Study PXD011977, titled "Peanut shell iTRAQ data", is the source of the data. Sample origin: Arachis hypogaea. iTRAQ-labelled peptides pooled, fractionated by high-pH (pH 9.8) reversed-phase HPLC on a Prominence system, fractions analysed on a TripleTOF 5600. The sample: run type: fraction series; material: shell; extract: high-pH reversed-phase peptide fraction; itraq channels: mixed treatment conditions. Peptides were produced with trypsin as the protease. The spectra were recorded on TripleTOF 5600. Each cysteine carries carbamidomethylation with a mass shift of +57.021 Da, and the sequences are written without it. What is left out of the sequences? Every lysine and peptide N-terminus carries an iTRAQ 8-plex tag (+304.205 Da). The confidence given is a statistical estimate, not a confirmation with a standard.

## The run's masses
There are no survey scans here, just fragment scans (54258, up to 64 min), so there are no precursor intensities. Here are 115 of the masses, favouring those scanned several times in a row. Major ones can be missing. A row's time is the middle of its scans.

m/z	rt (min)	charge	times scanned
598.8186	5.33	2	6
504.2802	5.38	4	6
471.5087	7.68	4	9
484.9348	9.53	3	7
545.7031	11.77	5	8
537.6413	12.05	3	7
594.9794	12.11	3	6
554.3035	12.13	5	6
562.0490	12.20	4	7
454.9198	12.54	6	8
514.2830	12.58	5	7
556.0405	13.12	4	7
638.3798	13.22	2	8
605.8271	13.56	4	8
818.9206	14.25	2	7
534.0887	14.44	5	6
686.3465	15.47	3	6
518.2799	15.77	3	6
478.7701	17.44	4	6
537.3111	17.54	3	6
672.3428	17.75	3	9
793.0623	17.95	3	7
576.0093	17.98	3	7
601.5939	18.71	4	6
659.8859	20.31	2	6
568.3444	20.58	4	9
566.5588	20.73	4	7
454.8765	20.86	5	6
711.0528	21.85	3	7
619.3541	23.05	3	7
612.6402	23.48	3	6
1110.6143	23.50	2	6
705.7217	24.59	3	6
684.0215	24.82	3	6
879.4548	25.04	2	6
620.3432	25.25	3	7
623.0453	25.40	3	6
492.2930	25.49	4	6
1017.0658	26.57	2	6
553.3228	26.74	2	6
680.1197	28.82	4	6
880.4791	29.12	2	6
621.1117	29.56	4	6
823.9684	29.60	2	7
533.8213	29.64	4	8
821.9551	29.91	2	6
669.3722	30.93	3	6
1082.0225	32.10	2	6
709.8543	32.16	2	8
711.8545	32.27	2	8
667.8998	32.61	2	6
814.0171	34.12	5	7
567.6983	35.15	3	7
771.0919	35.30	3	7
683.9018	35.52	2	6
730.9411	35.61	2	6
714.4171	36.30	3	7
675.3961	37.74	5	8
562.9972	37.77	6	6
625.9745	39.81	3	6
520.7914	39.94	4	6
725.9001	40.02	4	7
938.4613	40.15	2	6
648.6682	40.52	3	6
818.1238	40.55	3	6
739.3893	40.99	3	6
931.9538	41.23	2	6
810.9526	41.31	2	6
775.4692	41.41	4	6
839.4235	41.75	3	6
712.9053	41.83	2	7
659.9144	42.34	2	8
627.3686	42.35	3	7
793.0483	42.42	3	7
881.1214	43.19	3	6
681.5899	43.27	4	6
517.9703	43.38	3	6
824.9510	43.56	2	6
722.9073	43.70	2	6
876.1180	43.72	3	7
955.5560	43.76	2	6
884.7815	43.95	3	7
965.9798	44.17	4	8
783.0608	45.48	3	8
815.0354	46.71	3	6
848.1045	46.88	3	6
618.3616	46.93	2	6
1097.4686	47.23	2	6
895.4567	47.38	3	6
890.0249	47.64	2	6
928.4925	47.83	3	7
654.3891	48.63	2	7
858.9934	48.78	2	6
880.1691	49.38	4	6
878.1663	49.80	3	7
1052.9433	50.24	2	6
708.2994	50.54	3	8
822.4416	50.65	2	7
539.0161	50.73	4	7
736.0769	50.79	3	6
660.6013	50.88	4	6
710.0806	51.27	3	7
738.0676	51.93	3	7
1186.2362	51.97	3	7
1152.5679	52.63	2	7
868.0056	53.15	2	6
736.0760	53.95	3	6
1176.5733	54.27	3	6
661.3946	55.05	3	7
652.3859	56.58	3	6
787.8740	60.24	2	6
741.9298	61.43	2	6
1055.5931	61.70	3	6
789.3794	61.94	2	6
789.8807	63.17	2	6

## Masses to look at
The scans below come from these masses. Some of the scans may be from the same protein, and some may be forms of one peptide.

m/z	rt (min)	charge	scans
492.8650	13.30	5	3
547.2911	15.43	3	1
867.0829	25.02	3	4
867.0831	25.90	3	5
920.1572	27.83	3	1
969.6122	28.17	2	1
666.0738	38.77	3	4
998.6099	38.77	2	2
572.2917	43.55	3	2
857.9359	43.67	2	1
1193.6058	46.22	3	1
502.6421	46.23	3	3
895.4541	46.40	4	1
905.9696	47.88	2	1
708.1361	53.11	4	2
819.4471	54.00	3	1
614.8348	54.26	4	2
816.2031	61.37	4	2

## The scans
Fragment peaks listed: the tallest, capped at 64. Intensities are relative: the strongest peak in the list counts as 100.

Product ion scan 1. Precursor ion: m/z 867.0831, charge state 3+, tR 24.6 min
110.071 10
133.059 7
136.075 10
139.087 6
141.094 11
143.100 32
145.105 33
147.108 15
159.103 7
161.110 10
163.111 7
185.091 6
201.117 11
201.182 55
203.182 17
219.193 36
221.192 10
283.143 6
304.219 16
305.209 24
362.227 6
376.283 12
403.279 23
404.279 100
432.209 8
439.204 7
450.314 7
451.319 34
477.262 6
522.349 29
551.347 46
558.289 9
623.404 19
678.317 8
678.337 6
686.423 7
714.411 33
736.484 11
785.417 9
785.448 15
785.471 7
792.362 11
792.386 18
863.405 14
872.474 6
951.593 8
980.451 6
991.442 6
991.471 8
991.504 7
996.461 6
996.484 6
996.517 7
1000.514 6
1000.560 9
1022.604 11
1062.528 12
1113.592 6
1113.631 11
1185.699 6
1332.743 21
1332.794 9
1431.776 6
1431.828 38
What each peak is: 133.06 = y1 | 558.29 = y6 | 996.48 = y10 | 477.26 = b2 | 678.34 = b4 | 792.39 = b5 | 863.41 = b6 | 991.47 = b7 | 1062.53 = b8 | 110.07 = imm(H)
Peptide: GN[+0.9840]SNNAQAPSIEDPGHFPTLGGN (prob. 70%)
Source protein: Hyaluronan/mRNA-binding protein domain-containing protein (Ahy_A04g017818, A0A445DC77), if the peptide is right

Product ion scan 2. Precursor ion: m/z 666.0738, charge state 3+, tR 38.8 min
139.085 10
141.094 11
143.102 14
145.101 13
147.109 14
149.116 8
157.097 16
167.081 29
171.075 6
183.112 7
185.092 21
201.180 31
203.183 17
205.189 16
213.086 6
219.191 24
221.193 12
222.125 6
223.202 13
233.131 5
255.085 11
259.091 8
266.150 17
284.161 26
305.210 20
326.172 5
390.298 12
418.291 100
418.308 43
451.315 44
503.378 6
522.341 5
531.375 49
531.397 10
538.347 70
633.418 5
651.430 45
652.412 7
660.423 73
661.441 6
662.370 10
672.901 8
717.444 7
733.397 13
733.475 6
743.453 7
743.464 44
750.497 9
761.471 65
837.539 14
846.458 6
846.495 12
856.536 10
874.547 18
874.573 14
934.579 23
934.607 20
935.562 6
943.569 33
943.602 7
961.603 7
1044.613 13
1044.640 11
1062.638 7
What each peak is: 451.32 = y1 | 538.35 = y2 | 651.43 = y3 | 750.50 = y4 | 837.54 = y5 | 934.58 = y6 | 418.29 = b1 | 531.38 = b2 | 660.42 = b3 | 761.47 = b4 | 874.55 = b5 | 961.60 = b6 | 1062.64 = b7 | 633.42 = y3-H2O | 733.48 = y4-NH3 | 743.46 = b4-H2O | 856.54 = b5-H2O | 943.57 = b6-H2O | 1044.61 = b7-H2O | 390.30 = a1 | 503.38 = a2 | 157.10 = int PS-CO | 167.08 = int PS-H2O | 185.09 = int PS | 266.15 = int PSV-H2O | 284.16 = int PSV | 305.21 = cleaved tag
Peptide: LIETLSTPSVLSK (prob. 99%)
Source protein: WPP domain-containing protein (Ahy_Scaffold7g108285, A0A444WNW6)

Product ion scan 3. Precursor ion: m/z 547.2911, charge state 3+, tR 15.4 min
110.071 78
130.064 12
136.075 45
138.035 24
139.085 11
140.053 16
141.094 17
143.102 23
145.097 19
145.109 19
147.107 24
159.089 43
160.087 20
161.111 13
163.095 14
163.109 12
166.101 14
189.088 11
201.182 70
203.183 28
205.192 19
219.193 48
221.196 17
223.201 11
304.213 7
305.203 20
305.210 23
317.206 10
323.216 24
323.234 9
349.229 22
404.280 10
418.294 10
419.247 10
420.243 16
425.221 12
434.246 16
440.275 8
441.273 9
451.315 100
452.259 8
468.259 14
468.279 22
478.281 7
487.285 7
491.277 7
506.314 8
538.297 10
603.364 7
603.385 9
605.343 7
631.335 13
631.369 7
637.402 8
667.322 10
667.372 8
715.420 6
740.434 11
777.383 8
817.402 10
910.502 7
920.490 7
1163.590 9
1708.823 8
What each peak is: 451.32 = y1 | 637.40 = y2 | 468.28 = b1 | 631.34 = b2 | 817.40 = b4 | 920.49 = y5-H2O | 440.28 = a1 | 136.08 = imm(Y) | 159.09 = imm(W) | 305.21 = cleaved tag
Peptide: YYADGEWK (prob. 99%)
Source protein: NADP-dependent glyceraldehyde-3-phosphate dehydrogenase (Ahy_A01g001353, A0A445ENB5)

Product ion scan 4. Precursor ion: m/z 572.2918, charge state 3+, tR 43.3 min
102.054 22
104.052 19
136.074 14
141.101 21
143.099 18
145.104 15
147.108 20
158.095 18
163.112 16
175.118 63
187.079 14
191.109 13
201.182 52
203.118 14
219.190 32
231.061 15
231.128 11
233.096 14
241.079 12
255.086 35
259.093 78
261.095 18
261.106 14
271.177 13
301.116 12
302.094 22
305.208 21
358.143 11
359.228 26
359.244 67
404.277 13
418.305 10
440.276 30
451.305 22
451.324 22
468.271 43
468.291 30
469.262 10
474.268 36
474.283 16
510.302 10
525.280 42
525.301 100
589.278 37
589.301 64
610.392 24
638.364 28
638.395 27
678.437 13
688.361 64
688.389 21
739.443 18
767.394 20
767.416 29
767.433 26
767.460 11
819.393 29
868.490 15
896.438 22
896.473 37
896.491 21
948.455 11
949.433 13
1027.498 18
What each peak is: 175.12 = y1 | 359.24 = y3 | 474.27 = y4 | 589.30 = y5 | 688.36 = y6 | 819.39 = y7 | 948.46 = y8 | 468.27 = b1 | 525.30 = b2 | 767.42 = b4 | 896.47 = b5 | 1027.50 = b6 | 158.10 = y1-NH3 | 271.18 = y2-NH3 | 440.28 = a1 | 610.39 = a3 | 231.06 = int DD | 259.09 = int EE | 102.05 = imm(E) | 104.05 = imm(M) | 136.07 = imm(Y)
Peptide: YGLEEMVDDAIR (prob. 99%)
Source protein: NAD-dependent epimerase/dehydratase domain-containing protein (Ahy_A02g006318, A0A445E9C4)

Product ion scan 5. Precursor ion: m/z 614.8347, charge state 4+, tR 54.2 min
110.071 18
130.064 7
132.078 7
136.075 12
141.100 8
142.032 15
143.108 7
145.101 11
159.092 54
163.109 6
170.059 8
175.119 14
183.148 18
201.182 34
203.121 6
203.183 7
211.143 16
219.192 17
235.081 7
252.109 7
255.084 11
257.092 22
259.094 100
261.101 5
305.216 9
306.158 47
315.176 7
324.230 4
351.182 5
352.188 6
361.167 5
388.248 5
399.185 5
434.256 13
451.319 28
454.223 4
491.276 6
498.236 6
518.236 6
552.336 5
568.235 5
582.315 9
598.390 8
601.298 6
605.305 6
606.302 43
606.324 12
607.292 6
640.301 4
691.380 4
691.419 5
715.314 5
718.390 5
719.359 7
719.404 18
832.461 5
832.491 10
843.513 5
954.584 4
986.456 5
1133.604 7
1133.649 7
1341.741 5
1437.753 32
What each peak is: 175.12 = y1 | 306.16 = y2 | 518.24 = y4 | 1341.74 = y11 | 434.26 = b1 | 491.28 = b2 | 606.30 = b3 | 832.46 = b5 | 606.32 = y10-NH3++ | 324.23 = int PLL | 552.34 = int PLLLD | 159.09 = imm(W)
Peptide: EGN[+0.9840]LIWPLLLDNVRPDMR (prob. 80%)
Source protein: NADP-dependent glyceraldehyde-3-phosphate dehydrogenase (Ahy_A01g001353, A0A445ENB5), if the peptide is right

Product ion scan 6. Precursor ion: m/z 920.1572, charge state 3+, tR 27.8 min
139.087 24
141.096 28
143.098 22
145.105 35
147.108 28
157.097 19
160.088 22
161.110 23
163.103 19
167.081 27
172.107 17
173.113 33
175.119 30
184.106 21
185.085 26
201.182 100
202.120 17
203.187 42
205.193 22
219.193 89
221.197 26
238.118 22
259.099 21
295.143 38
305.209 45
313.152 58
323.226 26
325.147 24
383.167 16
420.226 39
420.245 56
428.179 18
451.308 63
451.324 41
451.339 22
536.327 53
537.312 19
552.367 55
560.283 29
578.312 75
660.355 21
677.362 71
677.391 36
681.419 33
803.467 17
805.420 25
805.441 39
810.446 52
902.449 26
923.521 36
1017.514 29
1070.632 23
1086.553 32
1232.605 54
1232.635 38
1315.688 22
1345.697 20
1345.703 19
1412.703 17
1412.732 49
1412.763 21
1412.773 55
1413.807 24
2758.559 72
What each peak is: 451.32 = y1 | 552.37 = y2 | 681.42 = y3 | 810.45 = y4 | 923.52 = y5 | 1315.69 = y9 | 1412.76 = y10 | 420.25 = b1 | 578.31 = b3 | 805.44 = b5 | 1017.51 = b7 | 1232.61 = b9 | 1345.70 = b10 | 902.45 = b6-H2O | 1086.55 = b8-H2O | 295.14 = int PSQ-H2O | 313.15 = int PSQ | 428.18 = int QDPS
Peptide: DGTVQDPSQIPSASFLEETK as its M+1 isotope (prob. 99%)
Source protein: Glycosyltransferase (Ahy_A09g042181, A0A445BF35)

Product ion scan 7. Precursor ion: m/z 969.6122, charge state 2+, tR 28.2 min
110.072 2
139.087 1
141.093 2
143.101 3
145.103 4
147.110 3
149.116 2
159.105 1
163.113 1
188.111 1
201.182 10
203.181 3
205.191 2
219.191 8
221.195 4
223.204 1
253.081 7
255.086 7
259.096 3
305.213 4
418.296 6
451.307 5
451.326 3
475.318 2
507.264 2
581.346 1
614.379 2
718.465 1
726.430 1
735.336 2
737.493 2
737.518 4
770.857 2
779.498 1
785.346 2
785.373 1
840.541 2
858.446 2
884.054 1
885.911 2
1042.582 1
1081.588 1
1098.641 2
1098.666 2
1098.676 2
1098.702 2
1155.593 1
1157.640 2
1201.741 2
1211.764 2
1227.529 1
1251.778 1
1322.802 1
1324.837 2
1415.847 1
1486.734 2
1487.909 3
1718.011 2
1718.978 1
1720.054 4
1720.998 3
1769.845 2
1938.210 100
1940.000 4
What each peak is: 451.33 = y1 | 614.38 = y2 | 840.54 = y4 | 737.52 = b1 | 1098.68 = b4 | 1211.76 = b5 | 1324.84 = b6 | 1487.91 = b7 | 1938.21 = parent | 305.21 = cleaved tag
Peptide: KVFDLLYK (prob. 90%)
Source protein: Calnexin homolog (Ahy_A03g012339, A0A445DT61)

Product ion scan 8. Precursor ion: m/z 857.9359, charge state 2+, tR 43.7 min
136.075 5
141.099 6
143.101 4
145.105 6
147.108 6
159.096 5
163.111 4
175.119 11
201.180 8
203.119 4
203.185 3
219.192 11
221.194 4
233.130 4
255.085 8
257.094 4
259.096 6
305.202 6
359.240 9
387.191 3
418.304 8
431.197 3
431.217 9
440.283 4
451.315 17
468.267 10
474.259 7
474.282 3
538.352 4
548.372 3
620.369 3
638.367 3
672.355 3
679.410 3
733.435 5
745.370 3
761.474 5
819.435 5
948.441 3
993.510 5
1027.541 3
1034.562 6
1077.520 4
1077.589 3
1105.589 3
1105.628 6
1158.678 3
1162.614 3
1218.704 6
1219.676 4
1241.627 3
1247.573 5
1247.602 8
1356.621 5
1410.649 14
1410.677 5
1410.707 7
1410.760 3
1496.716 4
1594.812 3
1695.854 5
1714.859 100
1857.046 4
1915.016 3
The same neutral mass as scan 4, in a different charge state and at about the same time. Shared peaks include scan 4's b1, y1, y3, y4 and y8.
What each peak is: 175.12 = y1 | 359.24 = y3 | 474.26 = y4 | 948.44 = y8 | 1247.60 = y11 | 468.27 = b1 | 1241.63 = b8 | 1356.62 = b9 | 620.37 = b3-H2O | 440.28 = a1 | 1714.86 = parent | 136.08 = imm(Y)
Peptide: YGLEEMVDDAIR (prob. 90%)
Source protein: NAD-dependent epimerase/dehydratase domain-containing protein (Ahy_A02g006318, A0A445E9C4)

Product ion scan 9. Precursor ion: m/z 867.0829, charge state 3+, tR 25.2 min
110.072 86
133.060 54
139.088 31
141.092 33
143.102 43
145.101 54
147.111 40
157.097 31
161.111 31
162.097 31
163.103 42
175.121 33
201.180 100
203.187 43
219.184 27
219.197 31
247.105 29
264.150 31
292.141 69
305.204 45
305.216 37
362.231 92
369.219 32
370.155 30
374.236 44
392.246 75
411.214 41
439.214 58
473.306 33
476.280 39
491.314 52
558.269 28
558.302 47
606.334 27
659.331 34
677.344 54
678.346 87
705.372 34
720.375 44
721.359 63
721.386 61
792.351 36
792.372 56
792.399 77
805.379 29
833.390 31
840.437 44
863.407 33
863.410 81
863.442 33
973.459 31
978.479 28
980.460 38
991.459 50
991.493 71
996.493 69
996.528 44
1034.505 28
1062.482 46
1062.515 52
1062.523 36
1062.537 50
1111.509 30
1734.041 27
What each peak is: 133.06 = y1 | 247.11 = y3 | 996.49 = y10 | 1111.51 = y11 | 1062.48 = y21++ | 362.23 = b1 | 476.28 = b2 | 677.34 = b4 | 792.37 = b5 | 863.41 = b6 | 991.46 = b7 | 1062.52 = b8 | 978.48 = y10-H2O | 659.33 = b4-H2O | 973.46 = b7-H2O | 292.14 = int PGH | 110.07 = imm(H)
Peptide: GNSNN[+0.9840]AQAPSIEDPGHFPTLGGN (prob. 85%); else GNSN[+0.9840]NAQAPSIEDPGHFPTLGGN (prob. 10%)
Localization is not certain.
Source protein: Hyaluronan/mRNA-binding protein domain-containing protein (Ahy_A04g017818, A0A445DC77)

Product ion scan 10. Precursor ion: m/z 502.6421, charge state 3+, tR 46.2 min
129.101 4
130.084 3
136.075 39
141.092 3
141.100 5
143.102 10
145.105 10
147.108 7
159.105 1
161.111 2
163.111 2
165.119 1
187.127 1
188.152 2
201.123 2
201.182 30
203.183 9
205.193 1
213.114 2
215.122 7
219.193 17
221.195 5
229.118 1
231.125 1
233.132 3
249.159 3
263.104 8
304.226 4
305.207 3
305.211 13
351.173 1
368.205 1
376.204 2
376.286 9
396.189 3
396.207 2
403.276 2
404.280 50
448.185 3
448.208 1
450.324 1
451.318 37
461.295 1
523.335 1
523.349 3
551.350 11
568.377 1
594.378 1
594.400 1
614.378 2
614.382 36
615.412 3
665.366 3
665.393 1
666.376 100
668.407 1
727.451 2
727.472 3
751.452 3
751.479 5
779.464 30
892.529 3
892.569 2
Against scan 7, this peptide measures about 432.31 Da lighter. Recurring here: that scan's y1 and y2. Moved by the same mass: that scan's b4 to 666.38 (b3 here), b5 to 779.46 (b4 here).
What each peak is: 451.32 = y1 | 614.38 = y2 | 727.47 = y3 | 404.28 = b1 | 551.35 = b2 | 666.38 = b3 | 779.46 = b4 | 376.29 = a1 | 523.35 = a2 | 201.12 = int DL-CO | 229.12 = int DL | 263.10 = int FD | 136.08 = imm(Y) | 305.21 = cleaved tag
Peptide: VFDLLYK (prob. 99%)
Source protein: Calnexin homolog (Ahy_A03g012339, A0A445DT61)

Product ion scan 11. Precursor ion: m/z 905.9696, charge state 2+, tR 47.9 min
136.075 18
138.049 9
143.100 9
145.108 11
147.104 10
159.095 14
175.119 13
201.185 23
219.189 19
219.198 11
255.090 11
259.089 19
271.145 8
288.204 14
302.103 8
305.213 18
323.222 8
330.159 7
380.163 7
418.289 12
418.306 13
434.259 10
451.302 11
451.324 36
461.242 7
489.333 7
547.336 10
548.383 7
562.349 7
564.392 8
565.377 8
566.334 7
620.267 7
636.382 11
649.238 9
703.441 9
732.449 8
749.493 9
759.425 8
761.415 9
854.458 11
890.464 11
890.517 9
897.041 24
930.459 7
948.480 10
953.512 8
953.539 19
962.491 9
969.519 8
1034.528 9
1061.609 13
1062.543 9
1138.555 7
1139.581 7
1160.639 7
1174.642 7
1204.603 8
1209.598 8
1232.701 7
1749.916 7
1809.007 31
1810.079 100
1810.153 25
What each peak is: no ion series assigned
Peptide: unidentified

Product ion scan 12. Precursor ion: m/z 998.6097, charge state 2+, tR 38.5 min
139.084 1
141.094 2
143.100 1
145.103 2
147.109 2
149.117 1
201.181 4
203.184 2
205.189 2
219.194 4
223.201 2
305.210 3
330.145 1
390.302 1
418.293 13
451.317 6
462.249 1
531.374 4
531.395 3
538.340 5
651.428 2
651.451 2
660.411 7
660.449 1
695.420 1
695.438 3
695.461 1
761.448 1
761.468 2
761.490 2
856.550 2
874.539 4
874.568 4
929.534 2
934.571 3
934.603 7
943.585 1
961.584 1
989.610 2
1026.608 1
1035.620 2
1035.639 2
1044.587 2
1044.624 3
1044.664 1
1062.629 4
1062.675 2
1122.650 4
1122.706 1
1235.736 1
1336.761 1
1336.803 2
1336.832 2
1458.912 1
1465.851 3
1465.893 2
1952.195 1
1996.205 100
The same neutral mass as scan 2, in a different charge state and at about the same time. The peaks in common include that scan's b2, b3, b4, b6, b7, y1, y2 and y3.
What each peak is: 451.32 = y1 | 538.34 = y2 | 651.43 = y3 | 934.60 = y6 | 1035.64 = y7 | 1122.65 = y8 | 1235.74 = y9 | 1336.80 = y10 | 1465.85 = y11 | 418.29 = b1 | 531.37 = b2 | 660.41 = b3 | 761.47 = b4 | 874.57 = b5 | 961.58 = b6 | 1062.63 = b7 | 856.55 = b5-H2O | 943.59 = b6-H2O | 1044.62 = b7-H2O | 390.30 = a1 | 989.61 = parent-H2O++ | 1996.21 = parent | 305.21 = cleaved tag
Peptide: LIETLSTPSVLSK (prob. 99%)
Source protein: WPP domain-containing protein (Ahy_Scaffold7g108285, A0A444WNW6)

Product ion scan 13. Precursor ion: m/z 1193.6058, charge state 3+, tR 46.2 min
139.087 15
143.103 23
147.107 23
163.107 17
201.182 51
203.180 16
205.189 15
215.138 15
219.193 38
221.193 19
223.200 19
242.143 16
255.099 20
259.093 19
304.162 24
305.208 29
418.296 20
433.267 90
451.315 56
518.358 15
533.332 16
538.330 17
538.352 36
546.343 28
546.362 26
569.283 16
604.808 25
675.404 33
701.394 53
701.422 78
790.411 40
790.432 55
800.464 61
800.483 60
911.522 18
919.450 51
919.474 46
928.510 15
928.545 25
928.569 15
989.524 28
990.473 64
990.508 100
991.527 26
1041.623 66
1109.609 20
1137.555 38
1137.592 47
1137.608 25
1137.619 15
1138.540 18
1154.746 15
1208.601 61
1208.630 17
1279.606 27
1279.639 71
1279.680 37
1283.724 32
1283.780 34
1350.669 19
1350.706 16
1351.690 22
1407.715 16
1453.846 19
What each peak is: 451.32 = y1 | 538.35 = y2 | 701.42 = y3 | 800.48 = y4 | 928.55 = y5 | 1041.62 = y6 | 1453.85 = y10 | 433.27 = b1 | 546.36 = b2 | 675.40 = b3 | 790.43 = b4 | 919.47 = b5 | 990.51 = b6 | 1137.56 = b7 | 1208.60 = b8 | 1279.64 = b9 | 1350.67 = b10 | 1407.72 = b11 | 911.52 = y5-NH3 | 518.36 = a2
Peptide: QIEDEAFAAAGGSAASDDDGIEILQVYSK (prob. 99%)
Source protein: WPP domain-containing protein (Ahy_Scaffold7g108285, A0A444WNW6)

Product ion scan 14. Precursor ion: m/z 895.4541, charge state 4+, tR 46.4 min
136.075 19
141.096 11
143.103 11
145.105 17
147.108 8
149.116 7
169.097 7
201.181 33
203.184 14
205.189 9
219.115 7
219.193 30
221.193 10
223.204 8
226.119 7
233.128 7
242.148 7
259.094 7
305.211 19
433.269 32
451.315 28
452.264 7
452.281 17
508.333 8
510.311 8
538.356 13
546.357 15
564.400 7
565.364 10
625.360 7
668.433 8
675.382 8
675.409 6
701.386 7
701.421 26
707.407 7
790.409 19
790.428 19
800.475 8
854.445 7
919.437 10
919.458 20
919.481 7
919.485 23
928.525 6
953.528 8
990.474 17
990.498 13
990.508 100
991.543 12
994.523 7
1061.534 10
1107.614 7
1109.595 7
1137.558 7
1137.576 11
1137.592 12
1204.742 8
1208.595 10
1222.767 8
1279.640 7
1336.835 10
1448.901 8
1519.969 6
The same neutral mass as scan 13, in a different charge state and at about the same time. The peaks in common include scan 13's b7, b8, b9, y1, y2, y3, y4 and y5.
What each peak is: 451.32 = y1 | 538.36 = y2 | 701.42 = y3 | 800.48 = y4 | 928.53 = y5 | 433.27 = b1 | 546.36 = b2 | 675.41 = b3 | 790.43 = b4 | 919.46 = b5 | 990.51 = b6 | 1137.58 = b7 | 1208.60 = b8 | 1279.64 = b9 | 136.08 = imm(Y) | 305.21 = cleaved tag
Peptide: QIEDEAFAAAGGSAASDDDGIEILQVYSK (prob. 99%)
Source protein: WPP domain-containing protein (Ahy_Scaffold7g108285, A0A444WNW6)

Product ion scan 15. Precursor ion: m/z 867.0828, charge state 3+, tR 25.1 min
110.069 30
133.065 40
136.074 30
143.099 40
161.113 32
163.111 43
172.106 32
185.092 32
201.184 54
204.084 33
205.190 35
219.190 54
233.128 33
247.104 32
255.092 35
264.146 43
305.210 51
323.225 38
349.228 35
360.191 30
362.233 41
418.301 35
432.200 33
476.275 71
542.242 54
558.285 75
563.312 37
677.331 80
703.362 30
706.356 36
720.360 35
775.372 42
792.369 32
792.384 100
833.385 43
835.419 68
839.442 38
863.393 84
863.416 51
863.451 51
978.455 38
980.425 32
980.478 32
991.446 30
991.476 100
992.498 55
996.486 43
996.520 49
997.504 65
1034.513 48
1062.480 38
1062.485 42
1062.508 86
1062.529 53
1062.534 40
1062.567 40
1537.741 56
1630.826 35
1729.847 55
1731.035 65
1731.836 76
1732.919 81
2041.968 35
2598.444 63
The same precursor as scan 9 and at about the same time. Recurring here: that scan's b2, b5, b6, b7, b8, y3, y10 and y21++.
What each peak is: 247.10 = y3 | 360.19 = y4 | 558.29 = y6 | 996.49 = y10 | 677.33 = y13++ | 1537.74 = y15 | 1062.49 = y21++ | 362.23 = b1 | 476.28 = b2 | 563.31 = b3 | 792.38 = b5 | 863.42 = b6 | 991.48 = b7 | 1062.51 = b8 | 2041.97 = b17 | 835.42 = a6 | 1034.51 = a8 | 542.24 = int PSIED | 110.07 = imm(H) | 305.21 = cleaved tag
Peptide: GNSNN[+0.9840]AQAPSIEDPGHFPTLGGN (prob. 80%); else GNSN[+0.9840]NAQAPSIEDPGHFPTLGGN (prob. 20%)
Localization is not certain.
Source protein: Hyaluronan/mRNA-binding protein domain-containing protein (Ahy_A04g017818, A0A445DC77)

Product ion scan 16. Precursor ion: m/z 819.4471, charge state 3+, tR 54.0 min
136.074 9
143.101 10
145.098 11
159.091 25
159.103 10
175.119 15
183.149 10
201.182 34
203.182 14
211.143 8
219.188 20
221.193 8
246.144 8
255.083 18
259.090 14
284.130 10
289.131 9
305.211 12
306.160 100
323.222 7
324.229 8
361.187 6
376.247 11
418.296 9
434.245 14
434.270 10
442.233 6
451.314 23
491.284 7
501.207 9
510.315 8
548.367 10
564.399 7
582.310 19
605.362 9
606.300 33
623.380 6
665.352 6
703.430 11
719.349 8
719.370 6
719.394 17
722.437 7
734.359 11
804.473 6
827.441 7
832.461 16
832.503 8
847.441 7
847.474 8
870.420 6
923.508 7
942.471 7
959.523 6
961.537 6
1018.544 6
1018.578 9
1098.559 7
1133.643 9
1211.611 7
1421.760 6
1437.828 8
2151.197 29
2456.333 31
What each peak is: 175.12 = y1 | 306.16 = y2 | 491.28 = b2 | 606.30 = b3 | 719.39 = b4 | 832.46 = b5 | 1018.54 = b6 | 1018.58 = b15++ | 2151.20 = b16 | 289.13 = y2-NH3 | 501.21 = y4-NH3 | 870.42 = y7-NH3 | 1211.61 = y10-NH3 | 1421.76 = y12-NH3 | 1098.56 = b7-NH3 | 1437.83 = b10-NH3 | 961.54 = b14-NH3++ | 804.47 = a5 | 2456.33 = parent | 324.23 = int PLL | 442.23 = int LDNV | 159.09 = imm(W) | 305.21 = cleaved tag
Peptide: EGN[+0.9840]LIWPLLLDNVRPDMR (prob. 90%)
Source protein: NADP-dependent glyceraldehyde-3-phosphate dehydrogenase (Ahy_A01g001353, A0A445ENB5)

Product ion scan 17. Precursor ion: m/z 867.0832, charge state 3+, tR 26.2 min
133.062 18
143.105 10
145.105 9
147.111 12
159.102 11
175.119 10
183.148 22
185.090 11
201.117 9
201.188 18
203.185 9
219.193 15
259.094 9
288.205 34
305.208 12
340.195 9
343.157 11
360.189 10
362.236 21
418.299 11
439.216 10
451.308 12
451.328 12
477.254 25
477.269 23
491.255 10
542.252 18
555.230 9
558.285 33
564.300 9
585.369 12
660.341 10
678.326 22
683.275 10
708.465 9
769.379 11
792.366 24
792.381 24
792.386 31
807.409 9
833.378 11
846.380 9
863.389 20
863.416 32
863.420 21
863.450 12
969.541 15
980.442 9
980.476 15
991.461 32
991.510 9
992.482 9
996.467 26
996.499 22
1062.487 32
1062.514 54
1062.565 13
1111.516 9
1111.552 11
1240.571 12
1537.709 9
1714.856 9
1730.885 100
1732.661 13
Same precursor as scan 9. A modification may sit on another residue here, which would move the fragments between the two sites. The peaks in common include that scan's b1, b5, b6, b7, b8, y1, y10 and y11.
What each peak is: 133.06 = y1 | 360.19 = y4 | 558.29 = y6 | 996.50 = y10 | 1111.52 = y11 | 1240.57 = y12 | 1537.71 = y15 | 769.38 = y15++ | 362.24 = b1 | 477.25 = b2 | 564.30 = b3 | 678.33 = b4 | 792.38 = b5 | 863.42 = b6 | 991.46 = b7 | 1062.51 = b8 | 343.16 = y4-NH3 | 846.38 = b6-NH3
Peptide: GN[+0.9840]SNNAQAPSIEDPGHFPTLGGN (prob. 95%)
Source protein: Hyaluronan/mRNA-binding protein domain-containing protein (Ahy_A04g017818, A0A445DC77)

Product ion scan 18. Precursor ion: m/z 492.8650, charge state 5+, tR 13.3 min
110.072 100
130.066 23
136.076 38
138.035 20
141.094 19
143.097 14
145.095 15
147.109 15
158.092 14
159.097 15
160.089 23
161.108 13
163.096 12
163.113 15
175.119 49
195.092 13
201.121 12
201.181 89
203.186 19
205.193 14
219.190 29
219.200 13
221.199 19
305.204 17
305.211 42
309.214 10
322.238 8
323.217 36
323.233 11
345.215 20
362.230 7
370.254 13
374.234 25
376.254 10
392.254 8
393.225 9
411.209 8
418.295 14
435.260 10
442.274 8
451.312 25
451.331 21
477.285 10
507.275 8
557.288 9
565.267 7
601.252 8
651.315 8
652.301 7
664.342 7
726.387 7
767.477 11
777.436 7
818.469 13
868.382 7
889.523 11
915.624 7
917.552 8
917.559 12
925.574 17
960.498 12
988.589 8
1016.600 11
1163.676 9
What each peak is: 175.12 = y1 | 960.50 = y9 | 418.30 = b1 | 345.22 = b3++ | 818.47 = b4 | 917.55 = b5 | 1016.60 = b6 | 1163.68 = b7 | 158.09 = y1-NH3 | 110.07 = imm(H) | 305.21 = cleaved tag
Peptide: LRN[+0.9840]EVVFAEHGAVATDDRR (prob. 50%)
Source protein: Glutathione hydrolase (Ahy_A10g050122, A0A445B8M8), if the peptide is right

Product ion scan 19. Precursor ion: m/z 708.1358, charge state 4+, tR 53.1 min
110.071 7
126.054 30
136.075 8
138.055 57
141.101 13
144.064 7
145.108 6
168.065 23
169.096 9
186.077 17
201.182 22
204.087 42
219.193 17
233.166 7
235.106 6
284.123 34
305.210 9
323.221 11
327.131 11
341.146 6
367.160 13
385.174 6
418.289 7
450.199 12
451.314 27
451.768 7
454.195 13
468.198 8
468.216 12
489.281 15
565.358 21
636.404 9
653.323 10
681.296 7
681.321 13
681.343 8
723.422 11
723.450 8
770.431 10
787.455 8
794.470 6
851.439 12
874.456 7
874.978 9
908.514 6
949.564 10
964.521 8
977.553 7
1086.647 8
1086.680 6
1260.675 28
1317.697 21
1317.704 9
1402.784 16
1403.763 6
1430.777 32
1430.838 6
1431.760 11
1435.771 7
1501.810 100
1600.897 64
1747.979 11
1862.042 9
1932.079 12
What each peak is: 451.31 = y1 | 770.43 = y4 | 418.29 = b1 | 451.77 = b5++ | 1086.65 = b7 | 1435.77 = b10 | 110.07 = imm(H) | 136.08 = imm(Y) | 305.21 = cleaved tag
Peptide: LLSHFLAYGEVEEGPLGFDK (prob. 85%); else LSHSRPHRSTTPSLMNSANK (prob. 10%)
More than one peptide fits the precursor and some of the fragments.
Source protein: RRM domain-containing protein (Ahy_B03g063115, A0A444ZWB2)

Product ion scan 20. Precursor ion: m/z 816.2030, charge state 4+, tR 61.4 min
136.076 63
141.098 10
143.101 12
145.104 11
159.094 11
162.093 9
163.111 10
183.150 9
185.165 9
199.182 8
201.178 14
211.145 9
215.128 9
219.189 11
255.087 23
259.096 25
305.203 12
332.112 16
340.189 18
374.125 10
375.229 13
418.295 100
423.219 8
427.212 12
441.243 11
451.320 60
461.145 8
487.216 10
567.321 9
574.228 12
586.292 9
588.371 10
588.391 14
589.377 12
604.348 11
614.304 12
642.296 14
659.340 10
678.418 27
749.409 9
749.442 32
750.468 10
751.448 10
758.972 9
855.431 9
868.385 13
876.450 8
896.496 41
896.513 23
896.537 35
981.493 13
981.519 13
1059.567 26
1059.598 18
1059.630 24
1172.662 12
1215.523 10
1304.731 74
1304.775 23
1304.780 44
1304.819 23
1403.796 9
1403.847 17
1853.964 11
What each peak is: 451.32 = y1 | 588.37 = y2 | 604.35 = y7++ | 1304.73 = y8 | 1403.80 = y9 | 418.30 = b1 | 678.42 = b3 | 749.44 = b4 | 896.51 = b5 | 1059.57 = b6 | 1172.66 = b7 | 461.15 = int SDEE | 136.08 = imm(Y)
Peptide: LPYAFYISDEELLVPLETYLHK (prob. 99%)
Source protein: NLE domain-containing protein (Ahy_B09g097484, A0A444XPT1)

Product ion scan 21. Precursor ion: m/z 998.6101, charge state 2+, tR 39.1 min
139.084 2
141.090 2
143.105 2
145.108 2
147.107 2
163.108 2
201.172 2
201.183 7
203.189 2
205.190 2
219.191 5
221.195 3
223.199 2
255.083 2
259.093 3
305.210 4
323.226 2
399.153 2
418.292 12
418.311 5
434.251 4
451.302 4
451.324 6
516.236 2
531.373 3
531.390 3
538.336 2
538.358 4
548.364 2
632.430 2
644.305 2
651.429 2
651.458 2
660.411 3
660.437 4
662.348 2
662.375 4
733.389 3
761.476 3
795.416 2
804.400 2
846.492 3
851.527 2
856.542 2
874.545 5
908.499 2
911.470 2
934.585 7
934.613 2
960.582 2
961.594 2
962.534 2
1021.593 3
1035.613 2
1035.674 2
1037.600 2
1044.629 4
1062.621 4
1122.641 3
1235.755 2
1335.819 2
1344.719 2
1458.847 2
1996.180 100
The same precursor as scan 12. Shared peaks include scan 12's b4, b6, b7, y1, y3, y6, y8 and y9.
What each peak is: 451.32 = y1 | 538.36 = y2 | 651.43 = y3 | 934.59 = y6 | 1035.61 = y7 | 1122.64 = y8 | 1235.76 = y9 | 418.29 = b1 | 531.37 = b2 | 660.41 = b3 | 761.48 = b4 | 874.55 = b5 | 961.59 = b6 | 1062.62 = b7 | 1458.85 = b11 | 856.54 = b5-H2O | 1044.63 = b7-H2O | 632.43 = a3 | 305.21 = cleaved tag
Peptide: LIETLSTPSVLSK (prob. 99%)
Source protein: WPP domain-containing protein (Ahy_Scaffold7g108285, A0A444WNW6)

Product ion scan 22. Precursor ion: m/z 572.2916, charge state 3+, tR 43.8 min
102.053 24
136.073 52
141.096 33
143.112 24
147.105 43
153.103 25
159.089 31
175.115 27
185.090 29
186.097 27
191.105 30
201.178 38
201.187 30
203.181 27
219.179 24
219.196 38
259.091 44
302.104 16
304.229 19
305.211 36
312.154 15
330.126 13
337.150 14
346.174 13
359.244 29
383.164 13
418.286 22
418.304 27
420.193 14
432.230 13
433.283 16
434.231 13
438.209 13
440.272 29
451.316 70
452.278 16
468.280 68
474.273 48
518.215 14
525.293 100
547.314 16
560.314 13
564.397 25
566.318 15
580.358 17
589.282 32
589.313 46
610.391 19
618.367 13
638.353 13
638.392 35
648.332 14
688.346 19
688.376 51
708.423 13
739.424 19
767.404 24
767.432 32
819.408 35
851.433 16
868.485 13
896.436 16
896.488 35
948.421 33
The same precursor as scan 4 and at about the same time. Recurring here: scan 4's b1, b2, b4, b5, y3, y4, y6 and y7.
What each peak is: 359.24 = y3 | 474.27 = y4 | 688.38 = y6 | 819.41 = y7 | 468.28 = b1 | 525.29 = b2 | 638.39 = b3 | 767.43 = b4 | 896.49 = b5 | 610.39 = a3 | 868.49 = a5 | 302.10 = int DDA | 136.07 = imm(Y)
Peptide: YGLEEMVDDAIR (prob. 99%)
Source protein: NAD-dependent epimerase/dehydratase domain-containing protein (Ahy_A02g006318, A0A445E9C4)

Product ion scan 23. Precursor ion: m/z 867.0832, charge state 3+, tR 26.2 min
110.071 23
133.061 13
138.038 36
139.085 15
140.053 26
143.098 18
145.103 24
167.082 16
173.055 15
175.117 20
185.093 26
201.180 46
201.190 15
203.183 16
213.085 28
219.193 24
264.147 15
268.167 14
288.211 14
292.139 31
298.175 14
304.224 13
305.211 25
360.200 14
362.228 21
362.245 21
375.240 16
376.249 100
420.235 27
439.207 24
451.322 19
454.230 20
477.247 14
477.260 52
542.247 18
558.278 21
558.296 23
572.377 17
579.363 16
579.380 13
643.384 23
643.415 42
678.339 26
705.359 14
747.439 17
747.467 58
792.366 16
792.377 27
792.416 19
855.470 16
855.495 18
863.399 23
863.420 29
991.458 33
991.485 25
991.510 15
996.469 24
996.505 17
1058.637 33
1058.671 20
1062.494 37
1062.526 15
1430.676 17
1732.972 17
Same precursor as scan 17 and at about the same time. Shared peaks include scan 17's b2, b4, b5, b6, b8, y1, y6 and y10.
What each peak is: 133.06 = y1 | 558.30 = y6 | 705.36 = y7 | 996.51 = y10 | 362.23 = b1 | 477.26 = b2 | 678.34 = b4 | 792.38 = b5 | 863.42 = b6 | 991.49 = b7 | 1062.53 = b8 | 173.06 = y2-NH3 | 542.25 = int PSIED | 110.07 = imm(H) | 305.21 = cleaved tag
Peptide: GN[+0.9840]SNNAQAPSIEDPGHFPTLGGN (prob. 95%)
Source protein: Hyaluronan/mRNA-binding protein domain-containing protein (Ahy_A04g017818, A0A445DC77)

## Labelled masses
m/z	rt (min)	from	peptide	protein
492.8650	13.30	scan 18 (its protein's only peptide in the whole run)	LRN[+0.9840]EVVFAEHGAVATDDRR (uncertain)	Glutathione hydrolase (A0A445B8M8), if the peptide is right (rests on one peptide)
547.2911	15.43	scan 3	YYADGEWK	NADP-dependent glyceraldehyde-3-phosphate dehydrogenase (A0A445ENB5)
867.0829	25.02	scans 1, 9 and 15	GNSNN[+0.9840]AQAPSIEDPGHFPTLGGN (site uncertain)	Hyaluronan/mRNA-binding protein domain-containing protein (A0A445DC77)
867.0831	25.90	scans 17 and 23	GN[+0.9840]SNNAQAPSIEDPGHFPTLGGN	Hyaluronan/mRNA-binding protein domain-containing protein (A0A445DC77)
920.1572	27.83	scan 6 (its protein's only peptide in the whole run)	DGTVQDPSQIPSASFLEETK as its M+1 isotope	Glycosyltransferase (A0A445BF35) (rests on one peptide)
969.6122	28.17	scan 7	KVFDLLYK	Calnexin homolog (A0A445DT61)
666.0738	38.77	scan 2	LIETLSTPSVLSK	WPP domain-containing protein (A0A444WNW6)
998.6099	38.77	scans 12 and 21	LIETLSTPSVLSK	WPP domain-containing protein (A0A444WNW6)
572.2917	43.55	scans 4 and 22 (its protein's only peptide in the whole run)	YGLEEMVDDAIR	NAD-dependent epimerase/dehydratase domain-containing protein (A0A445E9C4) (rests on one peptide)
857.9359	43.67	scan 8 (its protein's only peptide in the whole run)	YGLEEMVDDAIR	NAD-dependent epimerase/dehydratase domain-containing protein (A0A445E9C4) (rests on one peptide)
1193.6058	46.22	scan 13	QIEDEAFAAAGGSAASDDDGIEILQVYSK	WPP domain-containing protein (A0A444WNW6)
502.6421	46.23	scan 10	VFDLLYK	Calnexin homolog (A0A445DT61)
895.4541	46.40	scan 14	QIEDEAFAAAGGSAASDDDGIEILQVYSK	WPP domain-containing protein (A0A444WNW6)
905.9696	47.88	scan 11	unknown	-
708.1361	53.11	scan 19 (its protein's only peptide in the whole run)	LLSHFLAYGEVEEGPLGFDK	RRM domain-containing protein (A0A444ZWB2) (rests on one peptide)
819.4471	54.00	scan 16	EGN[+0.9840]LIWPLLLDNVRPDMR	NADP-dependent glyceraldehyde-3-phosphate dehydrogenase (A0A445ENB5)
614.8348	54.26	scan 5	EGN[+0.9840]LIWPLLLDNVRPDMR (uncertain)	NADP-dependent glyceraldehyde-3-phosphate dehydrogenase (A0A445ENB5), if the peptide is right
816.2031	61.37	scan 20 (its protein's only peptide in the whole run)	LPYAFYISDEELLVPLETYLHK	NLE domain-containing protein (A0A444XPT1) (rests on one peptide)

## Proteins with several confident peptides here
- Scans 2, 12, 13, 14 and 21: 2 peptides of WPP domain-containing protein (Ahy_Scaffold7g108285, A0A444WNW6). These scans cover residues 53-65 and 81-109 of its 157 residues.
- Scans 3 and 16: 2 peptides of NADP-dependent glyceraldehyde-3-phosphate dehydrogenase (Ahy_A01g001353, A0A445ENB5). These scans cover residues 18-25 and 369-386 of its 496 residues. Scan 5 may belong here too.
- Scans 7 and 10: 2 peptides of Calnexin homolog (Ahy_A03g012339, A0A445DT61). These scans cover residues 437-444 of its 542 residues.